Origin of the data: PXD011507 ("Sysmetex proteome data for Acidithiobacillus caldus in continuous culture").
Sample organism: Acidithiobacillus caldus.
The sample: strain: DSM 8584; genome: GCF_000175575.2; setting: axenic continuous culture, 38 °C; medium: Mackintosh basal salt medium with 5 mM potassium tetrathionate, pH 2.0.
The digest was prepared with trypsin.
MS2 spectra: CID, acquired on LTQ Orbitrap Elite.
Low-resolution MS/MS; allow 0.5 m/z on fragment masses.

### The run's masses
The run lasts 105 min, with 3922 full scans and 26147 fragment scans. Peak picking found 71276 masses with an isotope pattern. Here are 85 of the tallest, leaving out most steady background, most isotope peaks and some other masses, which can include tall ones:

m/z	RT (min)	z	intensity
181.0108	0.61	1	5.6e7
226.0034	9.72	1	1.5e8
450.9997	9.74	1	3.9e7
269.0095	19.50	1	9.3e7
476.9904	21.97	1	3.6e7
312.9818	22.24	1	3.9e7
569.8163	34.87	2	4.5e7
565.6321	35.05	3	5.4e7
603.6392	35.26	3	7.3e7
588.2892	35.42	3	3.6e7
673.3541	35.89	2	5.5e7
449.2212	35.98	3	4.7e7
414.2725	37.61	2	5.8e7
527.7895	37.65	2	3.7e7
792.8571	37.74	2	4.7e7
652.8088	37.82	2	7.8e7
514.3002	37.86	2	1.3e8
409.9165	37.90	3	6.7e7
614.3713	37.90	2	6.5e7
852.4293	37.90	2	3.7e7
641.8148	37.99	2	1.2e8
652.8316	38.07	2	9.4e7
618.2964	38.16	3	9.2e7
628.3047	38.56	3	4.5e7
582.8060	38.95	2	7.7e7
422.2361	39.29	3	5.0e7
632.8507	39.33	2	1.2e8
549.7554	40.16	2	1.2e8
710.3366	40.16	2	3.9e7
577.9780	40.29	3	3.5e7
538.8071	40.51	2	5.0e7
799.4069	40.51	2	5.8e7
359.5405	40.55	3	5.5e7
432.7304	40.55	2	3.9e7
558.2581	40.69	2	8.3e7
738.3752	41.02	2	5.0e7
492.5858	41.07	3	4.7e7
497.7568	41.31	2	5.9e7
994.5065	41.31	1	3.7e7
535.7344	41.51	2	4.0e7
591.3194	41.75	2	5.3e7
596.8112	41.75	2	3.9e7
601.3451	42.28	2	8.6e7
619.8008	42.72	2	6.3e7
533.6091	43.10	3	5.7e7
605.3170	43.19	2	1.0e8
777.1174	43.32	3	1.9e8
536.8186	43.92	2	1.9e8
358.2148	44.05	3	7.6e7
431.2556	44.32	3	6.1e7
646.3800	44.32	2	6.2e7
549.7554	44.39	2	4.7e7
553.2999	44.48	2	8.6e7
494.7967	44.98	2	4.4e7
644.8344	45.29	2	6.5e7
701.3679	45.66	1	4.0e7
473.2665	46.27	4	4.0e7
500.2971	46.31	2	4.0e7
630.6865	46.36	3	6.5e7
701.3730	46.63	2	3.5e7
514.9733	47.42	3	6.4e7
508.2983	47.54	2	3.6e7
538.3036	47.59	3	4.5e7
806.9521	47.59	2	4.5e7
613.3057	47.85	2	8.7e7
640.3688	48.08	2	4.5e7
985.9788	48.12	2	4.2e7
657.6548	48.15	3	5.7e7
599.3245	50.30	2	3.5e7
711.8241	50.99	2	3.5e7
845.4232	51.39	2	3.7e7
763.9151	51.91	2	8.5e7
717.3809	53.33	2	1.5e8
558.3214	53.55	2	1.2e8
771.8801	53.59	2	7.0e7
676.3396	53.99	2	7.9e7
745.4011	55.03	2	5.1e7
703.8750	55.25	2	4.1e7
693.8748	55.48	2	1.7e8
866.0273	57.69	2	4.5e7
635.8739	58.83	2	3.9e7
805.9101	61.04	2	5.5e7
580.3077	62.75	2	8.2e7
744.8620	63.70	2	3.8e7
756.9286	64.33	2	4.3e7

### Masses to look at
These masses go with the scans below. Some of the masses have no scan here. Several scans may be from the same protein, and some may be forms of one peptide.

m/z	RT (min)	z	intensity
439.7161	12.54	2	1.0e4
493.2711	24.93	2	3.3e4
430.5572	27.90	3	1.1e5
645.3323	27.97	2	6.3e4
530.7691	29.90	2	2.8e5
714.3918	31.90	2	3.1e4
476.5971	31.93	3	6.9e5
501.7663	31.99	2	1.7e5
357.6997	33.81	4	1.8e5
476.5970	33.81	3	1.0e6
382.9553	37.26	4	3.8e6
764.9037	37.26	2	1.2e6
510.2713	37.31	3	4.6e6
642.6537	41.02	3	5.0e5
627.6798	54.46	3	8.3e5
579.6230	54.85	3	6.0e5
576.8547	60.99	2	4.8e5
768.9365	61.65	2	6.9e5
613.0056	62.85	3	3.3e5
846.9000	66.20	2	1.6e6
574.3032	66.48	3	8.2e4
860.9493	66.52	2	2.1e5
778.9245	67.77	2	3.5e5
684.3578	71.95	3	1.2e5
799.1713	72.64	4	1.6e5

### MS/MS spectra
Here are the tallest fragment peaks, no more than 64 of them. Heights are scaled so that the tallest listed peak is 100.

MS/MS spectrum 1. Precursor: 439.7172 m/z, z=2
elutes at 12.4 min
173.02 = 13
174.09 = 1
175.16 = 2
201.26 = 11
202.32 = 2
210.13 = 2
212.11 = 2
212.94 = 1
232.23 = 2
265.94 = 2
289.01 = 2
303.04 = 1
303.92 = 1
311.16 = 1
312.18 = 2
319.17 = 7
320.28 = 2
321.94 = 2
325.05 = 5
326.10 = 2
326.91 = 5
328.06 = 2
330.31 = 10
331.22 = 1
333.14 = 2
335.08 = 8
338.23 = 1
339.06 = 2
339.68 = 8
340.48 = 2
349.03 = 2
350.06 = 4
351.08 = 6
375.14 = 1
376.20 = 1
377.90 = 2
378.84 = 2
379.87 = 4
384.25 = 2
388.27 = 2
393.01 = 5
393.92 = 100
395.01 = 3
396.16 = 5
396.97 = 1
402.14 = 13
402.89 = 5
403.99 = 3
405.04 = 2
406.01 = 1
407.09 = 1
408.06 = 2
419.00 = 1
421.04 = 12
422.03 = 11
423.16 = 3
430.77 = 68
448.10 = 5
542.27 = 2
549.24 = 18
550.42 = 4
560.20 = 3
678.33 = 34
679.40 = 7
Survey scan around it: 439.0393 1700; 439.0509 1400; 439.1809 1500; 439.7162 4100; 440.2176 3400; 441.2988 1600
Peaks accounted for: 430.77: parent-H2O²⁺, 678.33: y6, 549.24: y5, 402.14: b7²⁺, 173.02: a2, 201.26: b2, 330.31: b3, 679.40: y6 13C, 319.17: y3, 448.10: y4, 550.42: y5 13C, 560.20: b5, 542.27: b5-H2O
First choice: SLETESRG (prob. 0.99)

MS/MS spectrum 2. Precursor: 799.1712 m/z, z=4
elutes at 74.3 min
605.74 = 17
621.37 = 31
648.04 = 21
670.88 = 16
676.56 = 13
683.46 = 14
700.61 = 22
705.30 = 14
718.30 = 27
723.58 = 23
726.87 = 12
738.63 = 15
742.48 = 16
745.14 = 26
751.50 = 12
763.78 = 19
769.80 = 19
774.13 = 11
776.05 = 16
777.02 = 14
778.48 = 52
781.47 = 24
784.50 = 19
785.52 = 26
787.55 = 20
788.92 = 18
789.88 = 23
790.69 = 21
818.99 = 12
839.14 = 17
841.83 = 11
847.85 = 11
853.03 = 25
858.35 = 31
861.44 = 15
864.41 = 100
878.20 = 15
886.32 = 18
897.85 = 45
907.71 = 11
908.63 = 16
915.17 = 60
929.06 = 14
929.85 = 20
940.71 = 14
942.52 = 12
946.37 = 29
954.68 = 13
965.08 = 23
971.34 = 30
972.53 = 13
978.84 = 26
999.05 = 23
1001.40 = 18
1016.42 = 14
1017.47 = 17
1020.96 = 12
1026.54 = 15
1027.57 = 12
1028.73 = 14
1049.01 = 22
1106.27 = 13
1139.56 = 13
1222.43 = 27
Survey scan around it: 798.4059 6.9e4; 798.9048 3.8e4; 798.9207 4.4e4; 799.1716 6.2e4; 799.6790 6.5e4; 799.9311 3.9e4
Peaks accounted for: none
First choice: no reliable match

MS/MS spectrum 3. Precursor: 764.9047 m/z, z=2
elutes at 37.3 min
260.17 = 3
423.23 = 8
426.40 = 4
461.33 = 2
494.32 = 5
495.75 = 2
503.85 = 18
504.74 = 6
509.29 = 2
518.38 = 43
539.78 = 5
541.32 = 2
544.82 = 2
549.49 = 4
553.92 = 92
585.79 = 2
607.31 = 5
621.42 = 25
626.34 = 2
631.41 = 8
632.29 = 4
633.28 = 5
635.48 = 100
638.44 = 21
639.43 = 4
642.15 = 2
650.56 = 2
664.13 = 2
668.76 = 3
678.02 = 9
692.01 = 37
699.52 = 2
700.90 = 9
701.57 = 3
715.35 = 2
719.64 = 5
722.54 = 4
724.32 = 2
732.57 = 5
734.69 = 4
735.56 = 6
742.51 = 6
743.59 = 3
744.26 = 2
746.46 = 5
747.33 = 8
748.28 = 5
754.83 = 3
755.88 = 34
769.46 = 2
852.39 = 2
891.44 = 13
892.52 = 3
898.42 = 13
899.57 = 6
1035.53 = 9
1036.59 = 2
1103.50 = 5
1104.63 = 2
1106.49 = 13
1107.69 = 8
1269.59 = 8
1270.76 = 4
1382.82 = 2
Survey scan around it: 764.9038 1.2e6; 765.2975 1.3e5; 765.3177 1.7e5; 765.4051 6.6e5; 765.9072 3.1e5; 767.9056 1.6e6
Peaks accounted for: 635.48: b11²⁺, 553.92: b10²⁺, 518.38: b9²⁺, 692.01: b12²⁺, 755.88: parent-H2O²⁺, 621.42: b6-NH3 or y10-H2O²⁺, 638.44: b6, 503.85: y8²⁺, 898.42: b8, 1106.49: b10, 891.44: y7, 1035.53: b9, 423.23: y3, 1269.59: b11, 1107.69: b10 13C, 631.41: y5, 899.57: b8 13C, 742.51: y6-H2O, 494.32: y4, 1103.50: y9, 1270.76: b11 13C, 639.43: b6 13C, 632.29: y5 13C, 426.40: b4, 892.52: y7 13C, 743.59: y6-H2O 13C, 260.17: y2, 1104.63: y9 13C, 769.46: b7, 1036.59: b9 13C, 1382.82: b12
First choice: AVVRPDMEHAYLK (prob. 0.99)

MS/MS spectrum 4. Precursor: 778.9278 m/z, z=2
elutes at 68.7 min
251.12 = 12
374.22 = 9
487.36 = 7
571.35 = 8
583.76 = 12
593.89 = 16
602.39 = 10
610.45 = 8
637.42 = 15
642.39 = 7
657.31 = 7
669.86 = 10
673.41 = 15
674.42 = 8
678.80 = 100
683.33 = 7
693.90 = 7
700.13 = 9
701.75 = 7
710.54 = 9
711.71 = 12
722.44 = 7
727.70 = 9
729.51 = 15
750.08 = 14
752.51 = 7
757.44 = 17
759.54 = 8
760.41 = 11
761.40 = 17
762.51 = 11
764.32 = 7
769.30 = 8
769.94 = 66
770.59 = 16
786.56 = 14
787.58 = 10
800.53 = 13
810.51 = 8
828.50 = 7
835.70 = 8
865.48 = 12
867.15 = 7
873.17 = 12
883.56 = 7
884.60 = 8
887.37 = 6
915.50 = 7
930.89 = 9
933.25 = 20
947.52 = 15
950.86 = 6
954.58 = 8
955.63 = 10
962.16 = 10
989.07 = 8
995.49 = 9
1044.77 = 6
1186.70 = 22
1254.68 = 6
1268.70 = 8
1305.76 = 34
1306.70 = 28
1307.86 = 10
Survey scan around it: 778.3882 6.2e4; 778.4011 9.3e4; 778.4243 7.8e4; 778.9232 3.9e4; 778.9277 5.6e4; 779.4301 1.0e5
Peaks accounted for: 769.94: parent-H2O²⁺, 1186.70: y12, 757.44: b8, 593.89: y12²⁺, 637.42: y13²⁺, 947.52: y9, 729.51: y7, 800.53: y8, 571.35: y5, 810.51: b9-H2O, 610.45: b7, 693.90: y14²⁺, 642.39: y6, 915.50: b10, 828.50: b9
First choice: GLLSPAAFASALDAPR (prob. 0.99)

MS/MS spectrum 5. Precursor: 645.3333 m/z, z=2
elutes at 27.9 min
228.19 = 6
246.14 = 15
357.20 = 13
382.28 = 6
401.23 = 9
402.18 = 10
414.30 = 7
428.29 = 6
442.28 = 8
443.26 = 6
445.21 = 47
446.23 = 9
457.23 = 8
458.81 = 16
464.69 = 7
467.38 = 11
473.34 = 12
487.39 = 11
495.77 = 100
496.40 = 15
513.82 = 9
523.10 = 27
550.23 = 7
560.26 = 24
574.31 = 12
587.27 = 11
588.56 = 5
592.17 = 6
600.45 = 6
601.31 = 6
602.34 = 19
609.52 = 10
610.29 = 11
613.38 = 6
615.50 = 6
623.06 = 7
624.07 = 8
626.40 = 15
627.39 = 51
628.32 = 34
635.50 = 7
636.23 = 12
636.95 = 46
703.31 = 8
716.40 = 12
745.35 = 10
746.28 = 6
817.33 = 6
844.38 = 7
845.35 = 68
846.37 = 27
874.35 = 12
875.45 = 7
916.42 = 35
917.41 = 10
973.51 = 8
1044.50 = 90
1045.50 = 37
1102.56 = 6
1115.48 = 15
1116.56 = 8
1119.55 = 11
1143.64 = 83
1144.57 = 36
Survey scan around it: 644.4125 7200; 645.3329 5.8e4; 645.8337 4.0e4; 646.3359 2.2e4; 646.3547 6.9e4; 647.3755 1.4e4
Peaks accounted for: 495.77: y8²⁺, 1044.50: b9, 1143.64: b10, 845.35: b7, 445.21: y4, 1045.50: b9 13C, 1144.57: b10 13C, 916.42: b8, 846.37: b7 13C, 560.26: y9²⁺, 458.81: b8²⁺, 246.14: y2, 357.20: y3-NH3, 716.40: b6, 636.23: parent-H2O²⁺, 574.31: y5, 587.27: b5, 1119.55: y9, 610.29: y10²⁺, 917.41: b8 13C, 446.23: y4 13C, 703.31: y6, 973.51: y8-NH3, 817.33: a7, 228.19: y2-H2O, 1102.56: y9-NH3, 428.29: y4-NH3
First choice: AVEMREEAQVK (prob. 0.99)

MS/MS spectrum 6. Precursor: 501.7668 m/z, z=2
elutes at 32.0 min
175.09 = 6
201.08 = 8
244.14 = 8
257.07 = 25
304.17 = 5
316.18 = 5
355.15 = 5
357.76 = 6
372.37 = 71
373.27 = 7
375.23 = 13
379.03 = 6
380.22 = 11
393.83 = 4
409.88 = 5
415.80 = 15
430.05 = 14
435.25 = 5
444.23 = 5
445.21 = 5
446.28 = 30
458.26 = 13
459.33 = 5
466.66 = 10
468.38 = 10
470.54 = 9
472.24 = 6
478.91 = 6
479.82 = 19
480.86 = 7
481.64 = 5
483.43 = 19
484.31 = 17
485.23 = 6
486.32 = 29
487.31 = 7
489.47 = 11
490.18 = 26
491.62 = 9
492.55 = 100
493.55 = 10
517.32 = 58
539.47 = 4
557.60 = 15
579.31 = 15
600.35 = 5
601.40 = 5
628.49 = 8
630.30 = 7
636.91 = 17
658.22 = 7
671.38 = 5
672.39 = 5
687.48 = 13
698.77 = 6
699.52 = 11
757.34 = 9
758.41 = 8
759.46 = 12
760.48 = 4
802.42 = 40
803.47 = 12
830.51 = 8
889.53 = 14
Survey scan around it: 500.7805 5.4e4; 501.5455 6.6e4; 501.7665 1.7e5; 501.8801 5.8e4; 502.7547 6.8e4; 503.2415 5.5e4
Peaks accounted for: 492.55: parent-H2O²⁺, 517.32: y5, 802.42: y8, 446.28: y4, 486.32: b5, 889.53: y9, 687.48: y7, 375.23: y3, 803.47: y8 13C, 699.52: b8, 468.38: b5-H2O, 628.49: b7, 201.08: b2, 373.27: b4, 487.31: b5 13C, 175.09: y1, 355.15: b4-H2O, 671.38: a8, 600.35: a7, 304.17: y2, 316.18: b3, 539.47: b6-H2O
First choice: ISDGLAAAER (prob. 0.99)

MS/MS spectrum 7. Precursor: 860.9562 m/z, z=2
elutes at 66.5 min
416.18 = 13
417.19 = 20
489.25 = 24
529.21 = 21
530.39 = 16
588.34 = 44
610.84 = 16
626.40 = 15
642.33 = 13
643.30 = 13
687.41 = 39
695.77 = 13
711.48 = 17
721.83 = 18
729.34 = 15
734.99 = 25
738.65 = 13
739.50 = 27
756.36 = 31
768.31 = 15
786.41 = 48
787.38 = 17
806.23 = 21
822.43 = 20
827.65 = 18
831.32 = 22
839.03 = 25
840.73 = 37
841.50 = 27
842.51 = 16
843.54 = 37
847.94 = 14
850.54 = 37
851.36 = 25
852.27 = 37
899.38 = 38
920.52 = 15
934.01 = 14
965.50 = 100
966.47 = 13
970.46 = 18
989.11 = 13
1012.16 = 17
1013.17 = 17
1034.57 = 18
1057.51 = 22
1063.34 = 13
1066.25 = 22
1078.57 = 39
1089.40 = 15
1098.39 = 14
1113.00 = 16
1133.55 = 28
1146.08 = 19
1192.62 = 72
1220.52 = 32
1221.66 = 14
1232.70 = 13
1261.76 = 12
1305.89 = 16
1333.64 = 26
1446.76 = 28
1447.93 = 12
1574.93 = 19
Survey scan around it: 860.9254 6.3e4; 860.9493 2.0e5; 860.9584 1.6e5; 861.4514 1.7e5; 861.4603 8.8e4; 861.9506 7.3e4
Peaks accounted for: 965.50: y8, 1192.62: y10, 588.34: y5, 1078.57: y9, 687.41: y6, 850.54: y7, 852.27: parent-H2O²⁺, 756.36: b7, 1133.55: b10, 851.36: y7 13C, 489.25: y4, 529.21: b5, 1034.57: b9, 416.18: b4, 643.30: b6, 1232.70: b11, 966.47: y8 13C
First choice: TADQLNIDYVVNSLR (prob. 0.90)

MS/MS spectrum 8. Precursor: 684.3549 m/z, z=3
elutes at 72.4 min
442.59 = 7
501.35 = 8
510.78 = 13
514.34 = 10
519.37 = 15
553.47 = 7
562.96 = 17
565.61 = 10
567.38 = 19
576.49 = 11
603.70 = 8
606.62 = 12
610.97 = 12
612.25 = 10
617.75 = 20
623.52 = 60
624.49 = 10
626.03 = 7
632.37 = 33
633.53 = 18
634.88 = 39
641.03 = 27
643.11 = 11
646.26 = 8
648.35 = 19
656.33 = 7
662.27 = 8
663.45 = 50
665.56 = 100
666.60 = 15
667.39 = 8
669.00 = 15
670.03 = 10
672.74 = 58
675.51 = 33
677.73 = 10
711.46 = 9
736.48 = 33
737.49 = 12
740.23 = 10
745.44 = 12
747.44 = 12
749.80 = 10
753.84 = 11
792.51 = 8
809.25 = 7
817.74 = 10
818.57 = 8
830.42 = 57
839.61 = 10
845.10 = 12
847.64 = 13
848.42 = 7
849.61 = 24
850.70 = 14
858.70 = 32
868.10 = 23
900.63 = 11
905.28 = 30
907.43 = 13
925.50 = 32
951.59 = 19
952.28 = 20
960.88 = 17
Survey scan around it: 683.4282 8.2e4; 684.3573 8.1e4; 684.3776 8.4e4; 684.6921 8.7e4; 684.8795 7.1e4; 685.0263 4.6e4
Peaks accounted for: 905.28: y16²⁺, 847.64: y15²⁺, 900.63: y8, 643.11: y11²⁺, 576.49: b10²⁺, 612.25: b6-H2O, 711.46: y12²⁺, 603.70: y16³⁺
First choice: EIDSNAHRDILDRVVGEL (prob. 0.85)

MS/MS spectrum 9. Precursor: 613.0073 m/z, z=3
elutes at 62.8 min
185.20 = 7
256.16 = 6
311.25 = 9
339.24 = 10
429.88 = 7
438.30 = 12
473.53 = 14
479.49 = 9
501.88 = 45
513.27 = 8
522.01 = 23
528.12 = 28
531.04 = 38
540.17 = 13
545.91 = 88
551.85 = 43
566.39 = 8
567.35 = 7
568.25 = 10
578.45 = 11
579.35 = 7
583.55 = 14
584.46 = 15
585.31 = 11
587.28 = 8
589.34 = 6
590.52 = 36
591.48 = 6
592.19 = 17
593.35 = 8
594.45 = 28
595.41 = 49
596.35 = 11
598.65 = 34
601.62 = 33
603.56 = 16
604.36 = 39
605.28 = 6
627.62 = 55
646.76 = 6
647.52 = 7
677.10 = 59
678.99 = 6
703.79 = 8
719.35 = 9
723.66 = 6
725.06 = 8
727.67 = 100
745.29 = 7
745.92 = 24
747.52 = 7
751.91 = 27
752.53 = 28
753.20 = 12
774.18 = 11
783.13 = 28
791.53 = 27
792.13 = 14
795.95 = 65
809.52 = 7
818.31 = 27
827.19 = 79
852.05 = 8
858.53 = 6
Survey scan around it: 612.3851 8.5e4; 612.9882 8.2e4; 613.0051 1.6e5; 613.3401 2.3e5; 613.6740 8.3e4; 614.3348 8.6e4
Peaks accounted for: 727.67: y13²⁺, 827.19: y15²⁺, 677.10: y12²⁺, 627.62: y11²⁺, 551.85: y15³⁺, 528.12: y14³⁺, 752.53: b8, 791.53: y14²⁺, 584.46: b6, 566.39: b6-H2O, 185.20: b2, 256.16: b3
First choice: ALAQTVPAEVDAVFLHR (prob. 0.85)

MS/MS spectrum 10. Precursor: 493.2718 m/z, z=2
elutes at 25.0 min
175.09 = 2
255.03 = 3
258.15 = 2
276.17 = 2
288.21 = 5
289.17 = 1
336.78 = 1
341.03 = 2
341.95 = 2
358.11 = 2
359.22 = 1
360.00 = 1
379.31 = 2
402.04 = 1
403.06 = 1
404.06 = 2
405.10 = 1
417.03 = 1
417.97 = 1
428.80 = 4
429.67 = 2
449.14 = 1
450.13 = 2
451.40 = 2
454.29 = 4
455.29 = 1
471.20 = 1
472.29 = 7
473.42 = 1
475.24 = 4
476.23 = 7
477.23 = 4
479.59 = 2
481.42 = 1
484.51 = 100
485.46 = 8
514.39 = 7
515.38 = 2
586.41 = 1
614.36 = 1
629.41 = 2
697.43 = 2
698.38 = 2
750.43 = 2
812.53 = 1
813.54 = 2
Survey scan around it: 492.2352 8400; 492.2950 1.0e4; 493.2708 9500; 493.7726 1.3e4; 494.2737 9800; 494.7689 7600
Peaks accounted for: 484.51: parent-H2O²⁺, 514.39: y4, 472.29: b4, 288.21: y2, 428.80: y7²⁺, 454.29: b4-H2O, 629.41: y5, 379.31: y6²⁺, 175.09: y1, 515.38: y4 13C, 473.42: b4 13C
First choice: EVKDPELR (prob. 0.95)

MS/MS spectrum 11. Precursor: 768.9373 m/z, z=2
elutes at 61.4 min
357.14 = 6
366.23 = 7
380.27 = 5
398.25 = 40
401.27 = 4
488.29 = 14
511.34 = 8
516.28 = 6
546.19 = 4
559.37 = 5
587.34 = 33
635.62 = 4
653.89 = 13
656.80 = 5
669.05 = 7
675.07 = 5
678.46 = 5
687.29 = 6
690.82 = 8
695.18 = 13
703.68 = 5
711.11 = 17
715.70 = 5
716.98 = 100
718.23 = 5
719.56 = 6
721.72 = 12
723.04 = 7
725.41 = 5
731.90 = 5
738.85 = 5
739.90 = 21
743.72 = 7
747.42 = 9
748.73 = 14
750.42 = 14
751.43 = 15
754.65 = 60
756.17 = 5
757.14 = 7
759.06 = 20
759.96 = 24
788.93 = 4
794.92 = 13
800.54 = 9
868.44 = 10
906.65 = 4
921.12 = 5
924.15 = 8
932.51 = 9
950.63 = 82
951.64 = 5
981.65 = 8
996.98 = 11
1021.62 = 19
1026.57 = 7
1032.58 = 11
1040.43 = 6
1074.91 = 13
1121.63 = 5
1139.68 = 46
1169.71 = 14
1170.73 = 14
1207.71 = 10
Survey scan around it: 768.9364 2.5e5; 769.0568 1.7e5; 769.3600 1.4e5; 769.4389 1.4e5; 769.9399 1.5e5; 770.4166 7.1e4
Peaks accounted for: 950.63: y10, 1139.68: b11, 398.25: y4, 587.34: b5, 759.96: parent-H2O²⁺, 1021.62: y11, 488.29: a4, 653.89: y13²⁺, 1207.71: y12, 932.51: y10-H2O, 511.34: y5, 1026.57: b10, 719.56: y14²⁺, 516.28: b4, 678.46: y7-NH3, 1121.63: b11-H2O, 559.37: a5, 951.64: y10 13C, 380.27: y4-H2O
First choice: VMVWAPGTAILPPGK (prob. 0.99)

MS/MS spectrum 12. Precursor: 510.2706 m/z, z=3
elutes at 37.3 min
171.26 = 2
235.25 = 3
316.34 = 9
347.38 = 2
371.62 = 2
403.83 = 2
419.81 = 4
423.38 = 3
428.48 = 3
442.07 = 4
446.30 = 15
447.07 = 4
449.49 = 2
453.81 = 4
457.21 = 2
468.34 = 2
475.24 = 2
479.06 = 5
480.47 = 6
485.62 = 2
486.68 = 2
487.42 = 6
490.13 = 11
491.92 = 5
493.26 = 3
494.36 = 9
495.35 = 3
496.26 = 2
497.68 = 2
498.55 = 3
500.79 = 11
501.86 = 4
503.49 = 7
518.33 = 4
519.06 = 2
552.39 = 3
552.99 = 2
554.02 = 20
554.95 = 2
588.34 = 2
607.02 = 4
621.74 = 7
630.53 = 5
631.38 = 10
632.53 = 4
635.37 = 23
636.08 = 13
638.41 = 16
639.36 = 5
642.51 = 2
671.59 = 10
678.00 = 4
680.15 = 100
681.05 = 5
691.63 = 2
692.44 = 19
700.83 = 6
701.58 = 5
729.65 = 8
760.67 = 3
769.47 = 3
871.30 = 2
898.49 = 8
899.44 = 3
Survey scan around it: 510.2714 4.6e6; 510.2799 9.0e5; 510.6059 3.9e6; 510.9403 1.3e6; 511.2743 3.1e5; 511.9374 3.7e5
The same neutral mass as scan 3, at another charge and at about the same time. The peaks in common include that scan's b7, b8, b9²⁺, b10²⁺, b11²⁺, y3, y4 and y5.
Peaks accounted for: 680.15: y11²⁺, 635.37: b11²⁺, 554.02: b10²⁺, 638.41: b6, 446.30: y7²⁺, 631.38: y5, 494.36: y4, 316.34: y5²⁺, 729.65: y12²⁺, 898.49: b8, 639.36: b6 13C, 630.53: y10²⁺, 632.53: y5 13C, 518.33: b9²⁺, 423.38: y3, 769.47: b7, 899.44: b8 13C, 495.35: y4 13C, 552.39: y9²⁺, 171.26: b2
First choice: AVVRPDMEHAYLK (prob. 0.99)

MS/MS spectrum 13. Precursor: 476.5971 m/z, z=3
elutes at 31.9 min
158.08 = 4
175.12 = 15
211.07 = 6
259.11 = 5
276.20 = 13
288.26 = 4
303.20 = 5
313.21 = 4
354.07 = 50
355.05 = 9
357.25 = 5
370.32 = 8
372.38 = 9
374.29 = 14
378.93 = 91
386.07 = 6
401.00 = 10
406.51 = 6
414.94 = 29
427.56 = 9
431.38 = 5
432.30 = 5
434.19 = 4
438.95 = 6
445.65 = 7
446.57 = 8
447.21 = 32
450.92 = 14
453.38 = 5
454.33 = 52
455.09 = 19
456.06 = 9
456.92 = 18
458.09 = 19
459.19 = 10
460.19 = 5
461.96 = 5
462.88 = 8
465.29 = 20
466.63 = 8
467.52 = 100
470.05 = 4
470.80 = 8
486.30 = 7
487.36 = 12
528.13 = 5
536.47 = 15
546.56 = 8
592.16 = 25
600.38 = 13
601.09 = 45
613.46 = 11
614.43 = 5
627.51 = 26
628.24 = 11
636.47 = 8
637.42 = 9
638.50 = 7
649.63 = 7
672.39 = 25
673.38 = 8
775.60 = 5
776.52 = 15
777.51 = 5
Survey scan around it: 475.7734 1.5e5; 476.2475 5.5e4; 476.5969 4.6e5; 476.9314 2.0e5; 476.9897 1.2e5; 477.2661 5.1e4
Peaks accounted for: 378.93: y7²⁺, 601.09: y11²⁺, 414.94: b7²⁺, 627.51: b12²⁺, 592.16: b11²⁺ or y11-H2O²⁺, 672.39: b6, 175.12: y1, 536.47: y10²⁺, 374.29: y4, 600.38: y6, 487.36: y5, 470.80: parent-H2O³⁺, 673.38: b6 13C, 486.30: b4, 303.20: y3
First choice: AREEADRIIAGAR (prob. 0.99)

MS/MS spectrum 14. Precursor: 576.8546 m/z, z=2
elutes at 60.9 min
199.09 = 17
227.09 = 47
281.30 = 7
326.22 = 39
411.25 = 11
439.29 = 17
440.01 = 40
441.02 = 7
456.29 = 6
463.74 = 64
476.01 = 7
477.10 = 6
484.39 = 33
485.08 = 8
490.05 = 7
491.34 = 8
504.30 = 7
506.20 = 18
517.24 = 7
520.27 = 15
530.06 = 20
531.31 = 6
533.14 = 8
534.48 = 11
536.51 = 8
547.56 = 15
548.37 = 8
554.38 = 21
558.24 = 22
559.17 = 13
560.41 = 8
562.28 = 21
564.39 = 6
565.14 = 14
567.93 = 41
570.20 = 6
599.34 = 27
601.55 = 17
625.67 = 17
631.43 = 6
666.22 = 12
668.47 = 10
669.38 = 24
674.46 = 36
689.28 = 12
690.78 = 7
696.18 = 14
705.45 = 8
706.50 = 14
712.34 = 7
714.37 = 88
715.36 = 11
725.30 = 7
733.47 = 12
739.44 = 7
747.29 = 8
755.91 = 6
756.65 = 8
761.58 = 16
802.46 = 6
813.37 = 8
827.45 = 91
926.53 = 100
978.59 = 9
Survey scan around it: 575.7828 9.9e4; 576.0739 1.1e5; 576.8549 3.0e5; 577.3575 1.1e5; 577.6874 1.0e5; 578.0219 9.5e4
Peaks accounted for: 926.53: y8, 827.45: y7, 714.37: y6, 463.74: y8²⁺, 227.09: b2, 567.93: parent-H2O²⁺, 326.22: b3, 484.39: y4, 599.34: y5, 669.38: b6, 554.38: b5, 439.29: b4, 199.09: a2, 520.27: y9²⁺, 715.36: y6 13C, 411.25: a4, 978.59: b9
First choice: LLVLDDPLVR (prob. 0.99)

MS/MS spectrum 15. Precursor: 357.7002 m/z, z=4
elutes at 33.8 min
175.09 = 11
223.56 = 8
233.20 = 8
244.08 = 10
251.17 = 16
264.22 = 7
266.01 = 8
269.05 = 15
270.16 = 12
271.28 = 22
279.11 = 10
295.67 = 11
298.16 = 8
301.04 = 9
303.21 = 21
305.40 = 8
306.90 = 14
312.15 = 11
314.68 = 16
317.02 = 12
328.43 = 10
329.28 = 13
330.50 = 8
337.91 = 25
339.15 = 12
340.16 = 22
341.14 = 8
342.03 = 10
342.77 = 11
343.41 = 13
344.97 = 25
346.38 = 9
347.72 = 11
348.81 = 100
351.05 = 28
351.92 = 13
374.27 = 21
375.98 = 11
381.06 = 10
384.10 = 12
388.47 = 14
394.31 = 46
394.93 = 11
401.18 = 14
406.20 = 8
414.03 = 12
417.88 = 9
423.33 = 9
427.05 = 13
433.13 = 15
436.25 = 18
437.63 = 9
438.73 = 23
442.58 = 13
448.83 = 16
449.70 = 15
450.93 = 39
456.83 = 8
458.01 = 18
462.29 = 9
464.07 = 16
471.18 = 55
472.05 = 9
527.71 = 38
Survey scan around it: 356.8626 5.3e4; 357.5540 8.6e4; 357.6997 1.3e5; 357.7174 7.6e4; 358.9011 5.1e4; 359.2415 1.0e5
Same neutral mass as scan 13, at another charge, but 2 min later. Recurring here: scan 13's y1, y3 and y4.
Peaks accounted for: 471.18: b8²⁺, 527.71: b9²⁺, 374.27: y4, 303.21: y3, 175.09: y1
First choice: AREEADRIIAGAR (prob. 0.98)

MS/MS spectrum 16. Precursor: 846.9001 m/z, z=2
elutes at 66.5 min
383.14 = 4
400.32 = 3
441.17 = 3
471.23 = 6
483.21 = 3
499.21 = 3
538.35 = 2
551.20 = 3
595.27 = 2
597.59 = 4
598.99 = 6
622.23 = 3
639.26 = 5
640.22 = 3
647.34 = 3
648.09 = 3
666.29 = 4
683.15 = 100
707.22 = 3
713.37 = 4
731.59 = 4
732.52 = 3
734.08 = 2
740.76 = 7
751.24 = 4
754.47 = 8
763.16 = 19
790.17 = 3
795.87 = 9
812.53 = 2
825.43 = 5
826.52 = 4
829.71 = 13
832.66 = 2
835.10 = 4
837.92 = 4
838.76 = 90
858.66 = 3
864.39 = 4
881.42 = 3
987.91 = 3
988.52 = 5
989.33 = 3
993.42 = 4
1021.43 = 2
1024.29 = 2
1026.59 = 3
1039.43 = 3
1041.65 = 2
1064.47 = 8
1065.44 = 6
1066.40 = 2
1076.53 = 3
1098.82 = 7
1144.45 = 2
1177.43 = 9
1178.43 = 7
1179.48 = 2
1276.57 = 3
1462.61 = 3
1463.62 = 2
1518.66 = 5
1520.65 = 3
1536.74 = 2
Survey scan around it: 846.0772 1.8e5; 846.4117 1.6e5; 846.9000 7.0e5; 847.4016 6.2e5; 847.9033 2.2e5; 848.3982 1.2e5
Peaks accounted for: none
First choice: unassigned

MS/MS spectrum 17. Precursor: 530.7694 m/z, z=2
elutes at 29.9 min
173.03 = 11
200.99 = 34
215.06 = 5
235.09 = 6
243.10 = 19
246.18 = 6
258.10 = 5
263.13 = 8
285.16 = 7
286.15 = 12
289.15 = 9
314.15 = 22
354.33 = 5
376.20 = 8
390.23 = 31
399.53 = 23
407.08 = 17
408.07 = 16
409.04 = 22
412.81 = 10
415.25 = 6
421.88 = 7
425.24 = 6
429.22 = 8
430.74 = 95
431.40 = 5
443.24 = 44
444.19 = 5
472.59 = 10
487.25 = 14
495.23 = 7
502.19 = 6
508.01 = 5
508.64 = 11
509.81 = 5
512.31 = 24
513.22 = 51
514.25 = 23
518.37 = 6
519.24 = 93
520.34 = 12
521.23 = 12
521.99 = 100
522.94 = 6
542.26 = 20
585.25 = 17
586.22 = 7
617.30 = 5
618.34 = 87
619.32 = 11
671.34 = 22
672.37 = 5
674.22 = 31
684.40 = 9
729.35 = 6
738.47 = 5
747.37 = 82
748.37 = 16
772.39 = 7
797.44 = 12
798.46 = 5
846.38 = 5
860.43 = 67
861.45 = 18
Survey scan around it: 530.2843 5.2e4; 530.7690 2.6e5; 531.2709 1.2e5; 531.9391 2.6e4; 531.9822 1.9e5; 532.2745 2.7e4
Peaks accounted for: 521.99: parent-H2O²⁺, 430.74: y7²⁺, 519.24: y4, 618.34: y5, 747.37: y6, 860.43: y7, 443.24: b4, 200.99: b2, 390.23: y3, 671.34: b6, 314.15: b3, 542.26: b5, 861.45: y7 13C, 748.37: y6 13C, 286.15: a3, 520.34: y4 13C, 619.32: y5 13C, 173.03: a2, 289.15: y2, 772.39: b7, 495.23: y8²⁺, 502.19: y4-NH3, 425.24: b4-H2O, 729.35: y6-H2O, 415.25: a4, 672.37: b6 13C, 444.19: b4 13C
First choice: AEIEVETNR (prob. 0.99)

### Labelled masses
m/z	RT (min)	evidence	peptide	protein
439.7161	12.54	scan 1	SLETESRG	Uncharacterized protein (A0A1E7YQL0)
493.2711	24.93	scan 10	EVKDPELR	Uncharacterized protein (A0A1E7YQL0)
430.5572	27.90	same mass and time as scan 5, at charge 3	AVEMREEAQVK	atpF
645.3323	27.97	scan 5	AVEMREEAQVK	atpF
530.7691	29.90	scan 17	AEIEVETNR	atpF
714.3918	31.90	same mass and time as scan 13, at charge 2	AREEADRIIAGAR	atpF
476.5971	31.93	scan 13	AREEADRIIAGAR	atpF
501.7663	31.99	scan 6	ISDGLAAAER	atpF
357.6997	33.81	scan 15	AREEADRIIAGAR	atpF
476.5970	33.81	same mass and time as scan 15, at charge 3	AREEADRIIAGAR	atpF
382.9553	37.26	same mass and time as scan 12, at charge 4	AVVRPDMEHAYLK	Uncharacterized protein (A0A1E7YQL0)
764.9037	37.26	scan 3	AVVRPDMEHAYLK	Uncharacterized protein (A0A1E7YQL0)
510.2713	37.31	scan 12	AVVRPDMEHAYLK	Uncharacterized protein (A0A1E7YQL0)
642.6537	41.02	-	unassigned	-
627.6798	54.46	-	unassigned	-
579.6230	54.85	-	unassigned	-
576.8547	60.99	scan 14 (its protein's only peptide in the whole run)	LLVLDDPLVR	ATP-dependent protease (A0A1E7YIK6) (rests on one peptide)
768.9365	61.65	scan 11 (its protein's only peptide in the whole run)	VMVWAPGTAILPPGK	GMP synthase (A0A1E7YQC3) (rests on one peptide)
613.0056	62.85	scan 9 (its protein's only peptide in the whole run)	ALAQTVPAEVDAVFLHR	dTDP-4-dehydrorhamnose reductase (A0A1E7YZB1) (rests on one peptide)
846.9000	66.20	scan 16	unassigned	-
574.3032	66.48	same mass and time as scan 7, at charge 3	TADQLNIDYVVNSLR	Uncharacterized protein (A0A1E7YQL0)
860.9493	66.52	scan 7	TADQLNIDYVVNSLR	Uncharacterized protein (A0A1E7YQL0)
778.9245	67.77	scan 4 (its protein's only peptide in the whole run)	GLLSPAAFASALDAPR	Diguanylate cyclase (A0A1E7YNW9) (rests on one peptide)
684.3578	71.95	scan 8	EIDSNAHRDILDRVVGEL	atpF
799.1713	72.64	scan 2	unassigned	-

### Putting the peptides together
- Scans 1, 3, 7, 10 and 12: 4 peptides of Uncharacterized protein (BAE27_01580, A0A1E7YQL0). These scans cover residues 96-103, 194-206, 324-338 and 404-411 of its 411 residues.
- Scans 5, 6, 8, 13, 15 and 17: 5 peptides of ATP synthase subunit b (atpF, A0A1E7YIZ8). These scans cover residues 43-52, 86-118 and 142-159 of its 159 residues.